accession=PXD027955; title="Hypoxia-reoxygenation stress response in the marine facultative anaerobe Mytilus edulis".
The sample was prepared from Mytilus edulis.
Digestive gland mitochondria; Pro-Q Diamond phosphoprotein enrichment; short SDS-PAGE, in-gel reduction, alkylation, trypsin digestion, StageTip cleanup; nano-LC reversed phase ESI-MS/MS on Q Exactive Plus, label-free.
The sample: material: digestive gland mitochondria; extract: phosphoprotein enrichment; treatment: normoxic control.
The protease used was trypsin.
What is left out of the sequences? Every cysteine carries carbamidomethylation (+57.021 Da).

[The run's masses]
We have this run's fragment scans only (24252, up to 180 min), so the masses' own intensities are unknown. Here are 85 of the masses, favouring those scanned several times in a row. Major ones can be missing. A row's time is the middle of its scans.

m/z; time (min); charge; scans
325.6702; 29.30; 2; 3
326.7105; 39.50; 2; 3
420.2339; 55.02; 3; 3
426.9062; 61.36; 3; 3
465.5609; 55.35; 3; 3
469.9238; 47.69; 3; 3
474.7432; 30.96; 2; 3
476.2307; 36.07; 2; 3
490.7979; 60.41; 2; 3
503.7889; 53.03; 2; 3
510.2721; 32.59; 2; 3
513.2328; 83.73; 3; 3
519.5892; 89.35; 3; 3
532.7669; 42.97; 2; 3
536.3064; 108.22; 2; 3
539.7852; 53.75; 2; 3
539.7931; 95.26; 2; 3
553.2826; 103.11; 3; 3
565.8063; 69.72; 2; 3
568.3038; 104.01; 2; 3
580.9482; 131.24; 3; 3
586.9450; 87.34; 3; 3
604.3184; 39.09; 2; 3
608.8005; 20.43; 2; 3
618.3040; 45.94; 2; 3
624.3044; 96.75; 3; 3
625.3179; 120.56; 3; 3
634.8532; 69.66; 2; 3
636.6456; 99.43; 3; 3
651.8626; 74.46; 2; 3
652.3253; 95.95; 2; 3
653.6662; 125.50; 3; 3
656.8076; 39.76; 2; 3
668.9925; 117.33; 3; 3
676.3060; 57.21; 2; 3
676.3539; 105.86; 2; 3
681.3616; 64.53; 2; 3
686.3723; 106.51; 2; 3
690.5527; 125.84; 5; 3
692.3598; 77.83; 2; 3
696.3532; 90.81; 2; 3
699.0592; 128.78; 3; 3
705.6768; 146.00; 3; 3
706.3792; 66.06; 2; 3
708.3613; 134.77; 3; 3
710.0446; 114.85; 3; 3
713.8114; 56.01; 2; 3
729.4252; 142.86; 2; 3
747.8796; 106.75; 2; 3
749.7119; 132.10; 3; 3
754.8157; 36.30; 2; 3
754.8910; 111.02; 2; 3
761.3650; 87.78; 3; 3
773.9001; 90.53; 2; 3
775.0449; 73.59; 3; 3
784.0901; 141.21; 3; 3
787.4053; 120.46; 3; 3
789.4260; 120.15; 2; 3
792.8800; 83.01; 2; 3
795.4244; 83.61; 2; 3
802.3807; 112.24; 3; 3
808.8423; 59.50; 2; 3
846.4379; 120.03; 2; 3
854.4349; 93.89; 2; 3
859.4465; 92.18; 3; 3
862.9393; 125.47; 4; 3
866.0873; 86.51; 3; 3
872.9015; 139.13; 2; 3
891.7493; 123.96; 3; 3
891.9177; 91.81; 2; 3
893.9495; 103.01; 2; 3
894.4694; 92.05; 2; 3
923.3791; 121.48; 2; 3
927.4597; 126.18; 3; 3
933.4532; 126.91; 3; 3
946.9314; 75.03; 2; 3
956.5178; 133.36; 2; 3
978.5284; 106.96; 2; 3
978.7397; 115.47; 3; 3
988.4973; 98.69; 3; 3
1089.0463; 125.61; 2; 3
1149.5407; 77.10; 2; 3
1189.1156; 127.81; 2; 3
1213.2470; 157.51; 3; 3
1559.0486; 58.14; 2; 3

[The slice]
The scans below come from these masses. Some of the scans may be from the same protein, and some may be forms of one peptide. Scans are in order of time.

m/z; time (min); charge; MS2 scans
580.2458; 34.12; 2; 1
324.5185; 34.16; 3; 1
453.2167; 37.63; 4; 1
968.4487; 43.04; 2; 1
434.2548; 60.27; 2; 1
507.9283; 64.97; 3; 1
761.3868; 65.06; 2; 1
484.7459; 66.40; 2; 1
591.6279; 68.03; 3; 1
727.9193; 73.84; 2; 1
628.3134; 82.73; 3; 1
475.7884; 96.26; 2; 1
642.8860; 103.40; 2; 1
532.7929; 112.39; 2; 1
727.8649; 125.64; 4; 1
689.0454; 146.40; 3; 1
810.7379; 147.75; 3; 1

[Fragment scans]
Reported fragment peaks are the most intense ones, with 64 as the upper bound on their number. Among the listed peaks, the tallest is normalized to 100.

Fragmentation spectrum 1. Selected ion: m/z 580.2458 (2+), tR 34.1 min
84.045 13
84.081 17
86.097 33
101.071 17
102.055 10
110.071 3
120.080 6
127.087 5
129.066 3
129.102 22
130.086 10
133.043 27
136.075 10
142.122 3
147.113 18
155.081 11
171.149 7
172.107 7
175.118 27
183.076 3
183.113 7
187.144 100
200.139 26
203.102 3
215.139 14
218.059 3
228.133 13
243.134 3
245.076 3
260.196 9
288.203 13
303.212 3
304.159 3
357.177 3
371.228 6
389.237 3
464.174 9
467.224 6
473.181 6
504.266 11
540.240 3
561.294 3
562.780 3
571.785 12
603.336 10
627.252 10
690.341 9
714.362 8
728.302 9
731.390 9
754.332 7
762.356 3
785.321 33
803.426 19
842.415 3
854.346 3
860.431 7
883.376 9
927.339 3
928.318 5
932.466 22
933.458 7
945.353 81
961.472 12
Peaks accounted for:
84.045,imm. E-H2O
86.097,imm. L/I
102.055,imm. E
133.043,imm. C(cam)
136.075,imm. Y
175.118,y1
187.144,a2
215.139,b2
218.059,CG internal
304.159,y2
464.174,y7-H2O++
467.224,y3
473.181,y7++
627.252,y4
728.302,y5
785.321,y6
927.339,y7-H2O
928.318,y7-NH3
945.353,y7
Best match: TICGTCYER (near certain, 99%)

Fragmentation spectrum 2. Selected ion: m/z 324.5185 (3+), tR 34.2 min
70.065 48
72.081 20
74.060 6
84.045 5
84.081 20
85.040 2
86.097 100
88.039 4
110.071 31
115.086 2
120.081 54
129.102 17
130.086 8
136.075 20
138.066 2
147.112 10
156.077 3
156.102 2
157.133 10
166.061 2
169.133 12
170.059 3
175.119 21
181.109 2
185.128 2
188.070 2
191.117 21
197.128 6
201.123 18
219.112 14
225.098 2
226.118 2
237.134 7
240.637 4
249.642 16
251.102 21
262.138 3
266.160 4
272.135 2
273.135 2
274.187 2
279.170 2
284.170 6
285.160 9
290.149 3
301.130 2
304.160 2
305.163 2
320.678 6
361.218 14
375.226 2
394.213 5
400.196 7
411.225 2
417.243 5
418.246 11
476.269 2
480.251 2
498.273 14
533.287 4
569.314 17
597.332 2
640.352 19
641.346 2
Peaks accounted for:
72.081,imm. V
86.097,imm. L/I
110.071,imm. H
120.081,imm. F
157.133,a2
175.119,y1
185.128,b2
191.117,AF-CO internal
219.112,AF internal
225.098,HS internal
240.637,y4-H2O++
249.642,y4++
274.187,y2
285.160,y5++
290.149,AFA internal
320.678,y6++
361.218,y3
394.213,y7++
498.273,y4
569.314,y5
640.352,y6
Best match: LAFAAHSVR (near certain, 99%)

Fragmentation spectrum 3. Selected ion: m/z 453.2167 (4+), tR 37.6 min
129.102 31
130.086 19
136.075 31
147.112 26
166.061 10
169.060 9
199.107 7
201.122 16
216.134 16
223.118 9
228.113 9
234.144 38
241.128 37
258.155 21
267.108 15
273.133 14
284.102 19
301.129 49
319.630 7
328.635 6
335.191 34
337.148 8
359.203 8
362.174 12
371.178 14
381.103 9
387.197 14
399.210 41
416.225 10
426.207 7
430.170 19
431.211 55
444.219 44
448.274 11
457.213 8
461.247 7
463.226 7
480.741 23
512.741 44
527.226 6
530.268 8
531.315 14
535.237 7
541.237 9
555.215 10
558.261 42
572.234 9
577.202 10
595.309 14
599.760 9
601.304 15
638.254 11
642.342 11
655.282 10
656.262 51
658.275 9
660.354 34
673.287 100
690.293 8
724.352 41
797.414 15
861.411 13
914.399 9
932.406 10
Peaks accounted for:
129.102,y1-H2O
130.086,y1-NH3
136.075,imm. Y
147.112,y1
216.134,y2-H2O
234.144,y2
241.128,b2-NH3
258.155,b2
267.108,HE internal
273.133,YH-CO internal
301.129,YH internal
328.635,b6-NH3++
335.191,y3
337.148,b6++
359.203,a3
362.174,M[Oxidation]IT internal
387.197,b3
399.210,y7-CH4SO++
416.225,a4
426.207,b4-H2O
430.170,YHE internal
431.211,y7++
444.219,b4
448.274,y4
457.213,REGN internal
480.741,y8-CH4SO++
512.741,y8++
527.226,HEM[Oxidation]I internal
530.268,a5
531.315,y5-CH4SO
535.237,b9-NH3++
541.237,b5-NH3
558.261,b5
577.202,YHEM[Oxidation] internal
595.309,y5
599.760,b10-NH3++
655.282,b6-H2O
656.262,b6-NH3
660.354,y6-CH4SO
673.287,b6
724.352,y6
797.414,y7-CH4SO
861.411,y7
932.406,b8-NH3
Best match: TREGNDLYHEM[Oxidation]ITSK (near certain, 99%)

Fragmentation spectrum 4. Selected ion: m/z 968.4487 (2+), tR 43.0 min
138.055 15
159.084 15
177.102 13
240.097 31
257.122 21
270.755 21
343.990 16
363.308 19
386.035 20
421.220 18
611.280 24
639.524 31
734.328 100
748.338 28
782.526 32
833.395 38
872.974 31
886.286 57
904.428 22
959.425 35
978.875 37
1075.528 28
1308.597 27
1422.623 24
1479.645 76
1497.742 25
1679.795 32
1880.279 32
Peaks accounted for:
240.097,b2-NH3
257.122,b2
611.280,b6-H2O
734.328,y6
833.395,y7
904.428,y8
1422.623,y14
1479.645,y15
Best match: QQSLGDGGTSTAVSNEEQK (very likely, 90%)

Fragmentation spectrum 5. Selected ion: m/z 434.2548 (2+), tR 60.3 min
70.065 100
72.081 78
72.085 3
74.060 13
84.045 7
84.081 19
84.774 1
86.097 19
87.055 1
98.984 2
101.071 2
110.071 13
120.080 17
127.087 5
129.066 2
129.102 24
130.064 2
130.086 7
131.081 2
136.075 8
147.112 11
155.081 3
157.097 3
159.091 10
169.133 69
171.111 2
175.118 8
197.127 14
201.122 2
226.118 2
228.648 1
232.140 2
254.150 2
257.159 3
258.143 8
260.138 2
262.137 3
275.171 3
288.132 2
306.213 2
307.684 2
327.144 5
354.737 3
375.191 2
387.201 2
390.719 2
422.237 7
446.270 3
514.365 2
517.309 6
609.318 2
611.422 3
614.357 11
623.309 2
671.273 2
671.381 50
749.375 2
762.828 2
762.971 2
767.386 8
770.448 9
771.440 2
Peaks accounted for:
70.065,imm. P
72.081,imm. V
74.060,imm. T
86.097,imm. L/I
127.087,GP-CO internal
129.102,VG-CO internal
155.081,GP internal
157.097,VG internal
169.133,a2
171.111,LG internal
175.118,y1
197.127,b2
226.118,GPA internal
232.140,y2
254.150,b3
307.684,y6++
422.237,b5
446.270,y4
517.309,y5
614.357,y6
671.381,y7
770.448,y8
Best match: PVGPATLGR (near certain, 99%)

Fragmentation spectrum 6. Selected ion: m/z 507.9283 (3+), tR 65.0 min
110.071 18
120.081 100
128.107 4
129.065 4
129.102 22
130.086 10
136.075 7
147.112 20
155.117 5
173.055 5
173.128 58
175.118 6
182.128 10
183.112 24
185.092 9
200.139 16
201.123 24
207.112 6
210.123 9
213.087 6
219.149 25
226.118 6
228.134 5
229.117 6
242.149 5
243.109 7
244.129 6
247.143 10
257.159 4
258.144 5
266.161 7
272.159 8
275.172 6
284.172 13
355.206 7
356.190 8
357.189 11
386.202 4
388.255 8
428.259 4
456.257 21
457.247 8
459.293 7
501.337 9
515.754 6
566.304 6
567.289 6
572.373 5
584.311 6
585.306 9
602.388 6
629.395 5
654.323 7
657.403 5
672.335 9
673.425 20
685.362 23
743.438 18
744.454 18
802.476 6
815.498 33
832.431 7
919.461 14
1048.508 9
Peaks accounted for:
110.071,imm. H
120.081,imm. F
129.102,y1-H2O
130.086,y1-NH3
147.112,y1
200.139,a2
201.123,VE-CO internal
210.123,b2-H2O
219.149,VF-CO internal
228.134,b2
229.117,VE internal
247.143,VF internal
266.161,y2-H2O
284.172,y2
355.206,y3
357.189,b3-H2O
456.257,y4
457.247,b4-NH3
515.754,y9-H2O++
566.304,y5-H2O
567.289,y5-NH3
584.311,y5
585.306,b5-H2O
672.335,b6-H2O
685.362,y6
832.431,y7
919.461,y8
1048.508,y9
Best match: QVFVESFTQTAHK (near certain, 99%)

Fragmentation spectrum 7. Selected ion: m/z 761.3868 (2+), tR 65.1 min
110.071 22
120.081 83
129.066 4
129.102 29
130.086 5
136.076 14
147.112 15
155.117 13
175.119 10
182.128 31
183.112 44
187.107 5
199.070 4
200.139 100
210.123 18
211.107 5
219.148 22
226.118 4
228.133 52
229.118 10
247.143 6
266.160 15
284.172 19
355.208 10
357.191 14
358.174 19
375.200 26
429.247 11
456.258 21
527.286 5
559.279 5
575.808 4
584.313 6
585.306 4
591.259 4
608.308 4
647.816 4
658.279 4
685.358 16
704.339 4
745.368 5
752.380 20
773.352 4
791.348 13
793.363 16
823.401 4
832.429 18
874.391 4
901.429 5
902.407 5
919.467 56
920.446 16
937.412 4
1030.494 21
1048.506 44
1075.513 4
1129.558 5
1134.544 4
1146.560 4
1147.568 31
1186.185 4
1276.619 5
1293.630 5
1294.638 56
Same neutral mass as scan 6, at another charge and at about the same time. The peaks in common include that scan's y2, y3, y4, y5, y6, y7, y8 and y9.
Peaks accounted for:
110.071,imm. H
120.081,imm. F
129.102,y1-H2O
130.086,y1-NH3
147.112,y1
200.139,a2
210.123,b2-H2O
211.107,b2-NH3
219.148,VF-CO internal
228.133,b2
229.118,VE internal
247.143,VF internal
266.160,y2-H2O
284.172,y2
355.208,y3
357.191,b3-H2O
358.174,b3-NH3
375.200,b3
456.258,y4
584.313,y5
585.306,b5-H2O
647.816,y11++
685.358,y6
752.380,parent-H2O++
832.429,y7
919.467,y8
920.446,b8-H2O
1030.494,y9-H2O
1048.506,y9
1129.558,y10-H2O
1147.568,y10
1276.619,y11-H2O
1294.638,y11
Best match: QVFVESFTQTAHK (near certain, 99%)

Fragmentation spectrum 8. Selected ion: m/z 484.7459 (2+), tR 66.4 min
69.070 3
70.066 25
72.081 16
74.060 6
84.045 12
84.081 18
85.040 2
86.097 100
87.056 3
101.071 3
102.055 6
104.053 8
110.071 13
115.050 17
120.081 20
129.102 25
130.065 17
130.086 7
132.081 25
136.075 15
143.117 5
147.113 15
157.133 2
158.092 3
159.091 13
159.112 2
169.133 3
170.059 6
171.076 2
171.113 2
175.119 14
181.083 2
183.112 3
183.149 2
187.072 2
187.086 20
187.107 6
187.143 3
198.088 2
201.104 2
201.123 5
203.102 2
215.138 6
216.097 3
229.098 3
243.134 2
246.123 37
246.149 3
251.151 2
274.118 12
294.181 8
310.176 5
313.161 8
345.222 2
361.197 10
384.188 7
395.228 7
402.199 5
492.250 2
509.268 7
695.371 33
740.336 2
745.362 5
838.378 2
Peaks accounted for:
72.081,imm. V
74.060,imm. T
84.081,imm. K-NH3
87.056,imm. N
120.081,imm. F
129.102,y1-H2O
130.086,y1-NH3
147.113,y1
159.091,imm. W
246.123,a2
274.118,b2
294.181,y2
395.228,y3
402.199,SVNT internal
492.250,y4-NH3
509.268,y4
695.371,y6
Best match: SWSVNTFK (near certain, 99%)

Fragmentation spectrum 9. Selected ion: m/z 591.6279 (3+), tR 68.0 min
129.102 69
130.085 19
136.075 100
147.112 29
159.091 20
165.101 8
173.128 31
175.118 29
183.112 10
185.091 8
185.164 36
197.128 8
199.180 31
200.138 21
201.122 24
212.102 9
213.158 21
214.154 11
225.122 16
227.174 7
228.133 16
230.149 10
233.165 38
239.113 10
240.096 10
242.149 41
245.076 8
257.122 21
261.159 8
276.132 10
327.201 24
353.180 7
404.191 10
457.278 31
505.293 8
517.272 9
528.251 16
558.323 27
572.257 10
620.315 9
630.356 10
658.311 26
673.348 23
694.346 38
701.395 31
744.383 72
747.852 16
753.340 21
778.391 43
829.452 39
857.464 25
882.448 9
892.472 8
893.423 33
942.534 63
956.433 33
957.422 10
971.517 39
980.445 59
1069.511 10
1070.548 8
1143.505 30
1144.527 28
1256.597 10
Peaks accounted for:
129.102,y1-H2O
130.085,y1-NH3
136.075,imm. Y
147.112,y1
233.165,a2
261.159,b2
404.191,FQQ internal
505.293,y4
517.272,b4
572.257,y10++
620.315,y5
630.356,b5
747.852,y13-H2O++
778.391,y7
893.423,y8
980.445,y9
1143.505,y10
1256.597,y11
Best match: LFQQIYSDGTDETKK (near certain, 99%)
Probable second peptide in the scan: VLNIADTPNVK [z=2] - b2 213.158, b3 327.201, y5 558.323, y6 673.348, y7 744.383, y8 857.464

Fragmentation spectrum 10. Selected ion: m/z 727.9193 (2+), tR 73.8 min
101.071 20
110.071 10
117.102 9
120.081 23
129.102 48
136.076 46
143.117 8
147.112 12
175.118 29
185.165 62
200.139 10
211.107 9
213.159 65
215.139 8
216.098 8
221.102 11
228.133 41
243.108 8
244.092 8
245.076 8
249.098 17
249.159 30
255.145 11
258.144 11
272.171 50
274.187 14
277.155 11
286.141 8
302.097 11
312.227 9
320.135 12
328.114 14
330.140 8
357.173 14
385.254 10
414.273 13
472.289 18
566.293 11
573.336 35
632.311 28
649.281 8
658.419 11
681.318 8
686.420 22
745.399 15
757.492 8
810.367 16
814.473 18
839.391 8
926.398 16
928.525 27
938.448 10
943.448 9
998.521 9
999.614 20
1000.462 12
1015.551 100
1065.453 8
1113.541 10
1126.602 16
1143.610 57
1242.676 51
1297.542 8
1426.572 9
Peaks accounted for:
101.071,imm. Q
175.118,y1
185.165,a2
200.139,VQ-CO internal
213.159,b2
215.139,LT internal
216.098,QS internal
228.133,VQ internal
243.108,NQ internal
255.145,y2-NH3
272.171,y2
312.227,b3
330.140,QSN internal
385.254,y3
472.289,y4
573.336,y5
686.420,y6
814.473,y7
928.525,y8
998.521,y9-NH3
1015.551,y9
1143.610,y10
1242.676,y11
Best match: LVVQSNQLTSLPR (near certain, 99%)

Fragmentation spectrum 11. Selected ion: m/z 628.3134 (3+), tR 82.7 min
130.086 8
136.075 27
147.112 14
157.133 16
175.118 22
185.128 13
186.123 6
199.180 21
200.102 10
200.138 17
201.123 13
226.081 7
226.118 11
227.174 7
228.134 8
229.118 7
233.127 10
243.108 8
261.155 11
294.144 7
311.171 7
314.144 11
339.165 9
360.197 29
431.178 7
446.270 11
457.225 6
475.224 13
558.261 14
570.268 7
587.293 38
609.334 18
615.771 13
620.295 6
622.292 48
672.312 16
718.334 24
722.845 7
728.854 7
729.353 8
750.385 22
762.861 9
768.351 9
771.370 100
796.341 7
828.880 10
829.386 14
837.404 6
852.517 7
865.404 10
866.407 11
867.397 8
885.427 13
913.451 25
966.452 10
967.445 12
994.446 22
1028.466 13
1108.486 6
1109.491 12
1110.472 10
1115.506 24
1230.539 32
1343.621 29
Peaks accounted for:
136.075,imm. Y
175.118,y1
199.180,a2
227.174,b2
446.270,y4
609.334,y5
722.845,y12++
762.861,y13-NH3++
771.370,y13++
828.880,y14++
829.386,y14++ iso1
885.427,y15++
Best match: ILDPYVVGEEHYTVAR and a sodium ion in place of a proton (+21.982 Da), position not fixed by the fragments (toss-up, 40%); else something unlisted (toss-up, 60%)

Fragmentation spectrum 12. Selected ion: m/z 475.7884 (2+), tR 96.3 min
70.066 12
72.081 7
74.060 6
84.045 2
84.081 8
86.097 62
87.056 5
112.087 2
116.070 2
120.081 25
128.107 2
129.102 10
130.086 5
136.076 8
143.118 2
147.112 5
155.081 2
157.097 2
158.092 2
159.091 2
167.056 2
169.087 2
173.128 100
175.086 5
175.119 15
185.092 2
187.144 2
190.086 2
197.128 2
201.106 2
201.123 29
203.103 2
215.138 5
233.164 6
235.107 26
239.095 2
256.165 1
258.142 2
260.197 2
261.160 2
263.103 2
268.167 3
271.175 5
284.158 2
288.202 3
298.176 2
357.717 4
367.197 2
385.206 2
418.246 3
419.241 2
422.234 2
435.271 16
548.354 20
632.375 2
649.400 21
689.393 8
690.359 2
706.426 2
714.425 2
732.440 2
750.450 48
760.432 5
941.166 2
Peaks accounted for:
74.060,imm. T
86.097,imm. L/I
112.087,imm. R-NH3
120.081,imm. F
158.092,y1-NH3
173.128,a2
175.119,y1
185.092,TT-H2O internal
187.144,LT-CO internal
197.128,LT-H2O internal
201.123,b2
203.103,TT internal
215.138,LT internal
233.164,LF-CO internal
261.160,LF internal
271.175,y2-NH3
284.158,b3-H2O
288.202,y2
385.206,b4-H2O
418.246,y3-NH3
435.271,y3
548.354,y4
632.375,y5-NH3
649.400,y5
732.440,y6-H2O
750.450,y6
Best match: SLTTLFLR (near certain, 99%)

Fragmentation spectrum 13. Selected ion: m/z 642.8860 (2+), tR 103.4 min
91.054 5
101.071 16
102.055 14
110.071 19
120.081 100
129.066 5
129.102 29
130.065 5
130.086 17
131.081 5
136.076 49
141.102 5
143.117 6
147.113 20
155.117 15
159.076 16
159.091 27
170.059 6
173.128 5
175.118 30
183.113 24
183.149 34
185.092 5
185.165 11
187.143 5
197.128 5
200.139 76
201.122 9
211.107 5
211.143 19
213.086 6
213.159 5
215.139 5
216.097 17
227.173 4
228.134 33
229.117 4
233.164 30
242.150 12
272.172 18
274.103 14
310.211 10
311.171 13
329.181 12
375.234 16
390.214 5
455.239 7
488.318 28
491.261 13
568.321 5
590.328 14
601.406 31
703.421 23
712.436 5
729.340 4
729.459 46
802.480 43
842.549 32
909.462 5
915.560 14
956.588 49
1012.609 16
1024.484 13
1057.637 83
Peaks accounted for:
101.071,imm. Q
175.118,y1
200.139,a2
211.107,b2-NH3
228.134,b2
311.171,b3-H2O
329.181,b3
375.234,y3
488.318,y4
601.406,y5
712.436,y6-NH3
729.459,y6
842.549,y7
956.588,y8
1057.637,y9
Best match: NLTNLQILSLR (near certain, 99%)

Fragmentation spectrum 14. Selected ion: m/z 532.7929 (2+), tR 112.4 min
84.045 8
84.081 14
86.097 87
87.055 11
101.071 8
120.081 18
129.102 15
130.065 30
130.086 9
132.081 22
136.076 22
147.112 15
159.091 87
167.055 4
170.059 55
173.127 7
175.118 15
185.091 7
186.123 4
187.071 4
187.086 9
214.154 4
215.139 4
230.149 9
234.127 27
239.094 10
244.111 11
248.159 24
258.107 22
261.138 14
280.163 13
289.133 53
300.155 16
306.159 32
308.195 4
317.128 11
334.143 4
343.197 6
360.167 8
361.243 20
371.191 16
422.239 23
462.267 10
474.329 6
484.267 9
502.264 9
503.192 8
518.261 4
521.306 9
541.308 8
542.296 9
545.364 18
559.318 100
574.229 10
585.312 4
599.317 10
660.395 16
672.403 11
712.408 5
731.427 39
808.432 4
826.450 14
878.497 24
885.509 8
Peaks accounted for:
84.081,imm. K-NH3
86.097,imm. L/I
120.081,imm. F
129.102,y1-H2O
130.086,y1-NH3
147.112,y1
159.091,imm. W
230.149,y2-H2O
248.159,y2
258.107,ADA internal
300.155,DAL internal
306.159,a2
361.243,y3
371.191,ADAL internal
474.329,y4
545.364,y5
660.395,y6
731.427,y7
878.497,y8
Best match: WFADALLTK (near certain, 99%)

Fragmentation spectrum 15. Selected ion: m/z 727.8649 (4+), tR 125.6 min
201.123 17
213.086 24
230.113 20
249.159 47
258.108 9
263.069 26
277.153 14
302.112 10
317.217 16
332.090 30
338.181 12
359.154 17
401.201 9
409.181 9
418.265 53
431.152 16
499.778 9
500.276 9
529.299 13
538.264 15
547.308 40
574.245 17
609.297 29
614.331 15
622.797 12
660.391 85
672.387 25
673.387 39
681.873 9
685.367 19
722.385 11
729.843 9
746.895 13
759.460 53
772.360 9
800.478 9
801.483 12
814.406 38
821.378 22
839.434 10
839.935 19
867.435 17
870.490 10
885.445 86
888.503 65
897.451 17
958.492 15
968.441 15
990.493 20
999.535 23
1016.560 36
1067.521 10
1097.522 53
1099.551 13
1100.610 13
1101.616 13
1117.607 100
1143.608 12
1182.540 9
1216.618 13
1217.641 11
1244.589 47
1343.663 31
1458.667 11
Peaks accounted for:
201.123,y4-NH3++
213.086,PD internal
230.113,TQ internal
249.159,a2
258.108,QE internal
263.069,DM[Oxidation] internal
277.153,b2
317.217,y3
338.181,SIH internal
359.154,TQE internal
401.201,LETG internal
409.181,HAEA internal
418.265,y4
499.778,y9-H2O++
500.276,y9-NH3++
529.299,y5-H2O
547.308,y5
614.331,b5
622.797,b11++
660.391,y6
685.367,b6
729.843,b13++
759.460,y7
814.406,b7
867.435,b8-H2O
870.490,y8-H2O
885.445,b8
888.503,y8
897.451,y16-H2O++
999.535,y9-NH3
1016.560,y9
1097.522,b10
1117.607,y10
1244.589,b11
1343.663,b12
Best match: YLSIHAEAPDFVDM[Oxidation]SVTQEVLETGIK (near certain, 99%)

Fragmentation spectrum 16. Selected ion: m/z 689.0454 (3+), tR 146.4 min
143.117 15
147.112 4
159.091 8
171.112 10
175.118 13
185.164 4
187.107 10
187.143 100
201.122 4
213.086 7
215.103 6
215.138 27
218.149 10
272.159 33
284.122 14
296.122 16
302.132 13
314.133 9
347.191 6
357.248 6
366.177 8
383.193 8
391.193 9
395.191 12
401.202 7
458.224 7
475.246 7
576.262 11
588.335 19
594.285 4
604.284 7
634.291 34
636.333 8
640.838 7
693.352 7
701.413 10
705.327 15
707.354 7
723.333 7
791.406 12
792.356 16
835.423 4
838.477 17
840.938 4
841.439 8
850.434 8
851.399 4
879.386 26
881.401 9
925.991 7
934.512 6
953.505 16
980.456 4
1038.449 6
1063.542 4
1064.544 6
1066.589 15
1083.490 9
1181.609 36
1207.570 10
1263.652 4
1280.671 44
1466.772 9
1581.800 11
Peaks accounted for:
143.117,LG-CO internal
147.112,y1
171.112,LG internal
187.107,SV internal
187.143,a2
201.122,y2-NH3
215.103,VD internal
215.138,b2
218.149,y2
272.159,b3
284.122,VDS-H2O internal
302.132,VDS internal
347.191,y3
366.177,IDH internal
401.202,VDSV internal
458.224,y4-NH3
475.246,y4
588.335,y5
640.838,y11++
701.413,y6
791.406,y14++
838.477,y7
840.938,y15++
925.991,y17++
953.505,y8
1066.589,y9
1181.609,y10
1263.652,y11-NH3
1280.671,y11
1466.772,y13
1581.800,y14
Best match: TLGLVDSVVDIDHLLQEAK (near certain, 99%)

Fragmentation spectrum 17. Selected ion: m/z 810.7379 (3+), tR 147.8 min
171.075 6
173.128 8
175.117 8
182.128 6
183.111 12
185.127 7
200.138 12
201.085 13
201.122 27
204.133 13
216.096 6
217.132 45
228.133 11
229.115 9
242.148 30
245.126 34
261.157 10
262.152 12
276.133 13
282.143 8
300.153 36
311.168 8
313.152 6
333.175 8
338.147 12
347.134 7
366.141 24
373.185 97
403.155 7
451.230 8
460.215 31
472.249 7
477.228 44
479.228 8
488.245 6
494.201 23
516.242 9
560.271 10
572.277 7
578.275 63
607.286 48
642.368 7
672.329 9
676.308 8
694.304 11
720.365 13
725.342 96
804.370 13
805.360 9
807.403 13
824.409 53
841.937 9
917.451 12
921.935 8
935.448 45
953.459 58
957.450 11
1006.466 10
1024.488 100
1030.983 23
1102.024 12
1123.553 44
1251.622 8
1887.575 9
Peaks accounted for:
173.128,LS-CO internal
183.111,LS-H2O internal
200.138,QV-CO internal
201.085,AE internal
201.122,LS internal
204.133,y2
216.096,SQ internal
217.132,PF-CO internal
228.133,QV internal
229.115,EV internal
242.148,b2
245.126,PF internal
261.157,FL internal
276.133,FQ internal
282.143,VAE-H2O internal
300.153,VAE internal
333.175,y3
338.147,W[Dioxidation]F-CO internal
347.134,QW[Dioxidation] internal
366.141,W[Dioxidation]F internal
373.185,QPF internal
460.215,b3
472.249,PFQV internal
477.228,y5
479.228,W[Dioxidation]FL internal
494.201,QW[Dioxidation]F internal
560.271,y6-H2O
578.275,y6
607.286,b4
672.329,PFQVAE internal
720.365,b5
725.342,y7
807.403,b6
824.409,y8
917.451,b7-H2O
935.448,b7
953.459,y9
1006.466,y10-H2O
1024.488,y10
1123.553,y11
1251.622,y12
Best match: IQW[Dioxidation]FLSQPFQVAEVFTGSEGK (very likely, 90%)

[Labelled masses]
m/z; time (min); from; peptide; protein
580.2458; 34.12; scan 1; TICGTCYER; Large ribosomal subunit protein bL32m (A0A8S3V3A2)
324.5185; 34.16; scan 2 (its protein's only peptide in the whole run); LAFAAHSVR; Uncharacterized protein (A0A8S3SRC3) (rests on one peptide)
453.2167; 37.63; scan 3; TREGNDLYHEM[Oxidation]ITSK; ATP synthase subunit beta (Q6PTH6)
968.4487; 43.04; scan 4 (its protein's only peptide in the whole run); QQSLGDGGTSTAVSNEEQK; Protein furry C-terminal domain-containing protein (A0A8S3T608) (rests on one peptide)
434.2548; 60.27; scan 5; PVGPATLGR; ATP synthase subunit beta (Q6PTH6)
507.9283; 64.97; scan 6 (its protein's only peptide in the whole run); QVFVESFTQTAHK; Uncharacterized protein (A0A8S3RC72) (rests on one peptide)
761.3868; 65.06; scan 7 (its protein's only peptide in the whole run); QVFVESFTQTAHK; Uncharacterized protein (A0A8S3RC72) (rests on one peptide)
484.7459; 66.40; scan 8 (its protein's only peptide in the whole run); SWSVNTFK; ARFIP (A0A8S3TXL7) (rests on one peptide)
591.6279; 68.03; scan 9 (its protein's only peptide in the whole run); LFQQIYSDGTDETKK; SUGT1 (A0A8S3S513) (rests on one peptide)
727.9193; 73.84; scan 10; LVVQSNQLTSLPR; Leucine-rich repeat protein soc-2 homolog (A0A8S3U0Z1)
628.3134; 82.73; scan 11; ILDPYVVGEEHYTVAR with a sodium ion in place of a proton (+21.982 Da); the site is not settled (only a guess); ATP synthase subunit beta (Q6PTH6), if the peptide is right
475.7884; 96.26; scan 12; SLTTLFLR; Leucine-rich repeat protein soc-2 homolog (A0A8S3U0Z1)
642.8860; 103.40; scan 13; NLTNLQILSLR; Leucine-rich repeat protein soc-2 homolog (A0A8S3U0Z1)
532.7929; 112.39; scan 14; WFADALLTK; Large ribosomal subunit protein bL32m (A0A8S3V3A2)
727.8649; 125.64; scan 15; YLSIHAEAPDFVDM[Oxidation]SVTQEVLETGIK; ATP synthase subunit beta (Q6PTH6)
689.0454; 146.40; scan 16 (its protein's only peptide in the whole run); TLGLVDSVVDIDHLLQEAK; THAP9 (A0A8S3V5G2) (rests on one peptide)
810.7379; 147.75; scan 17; IQW[Dioxidation]FLSQPFQVAEVFTGSEGK; ATP synthase subunit beta (Q6PTH6)

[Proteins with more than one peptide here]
- Scans 1 and 14: 2 peptides of Large ribosomal subunit protein bL32m (MEDL_62469, A0A8S3V3A2). These scans cover residues 112-120 and 173-181 of its 187 residues.
- Scans 3, 5, 15 and 17: 4 peptides of ATP synthase subunit beta (Q6PTH6). These scans cover residues 58-66, 86-111, 163-177 and 383-403 of its 427 residues. Scan 11 may belong here too.
- Scans 10, 12 and 13: 3 peptides of Leucine-rich repeat protein soc-2 homolog (MEDL_48890, A0A8S3U0Z1). These scans cover residues 233-240, 253-263 and 516-528 of its 622 residues.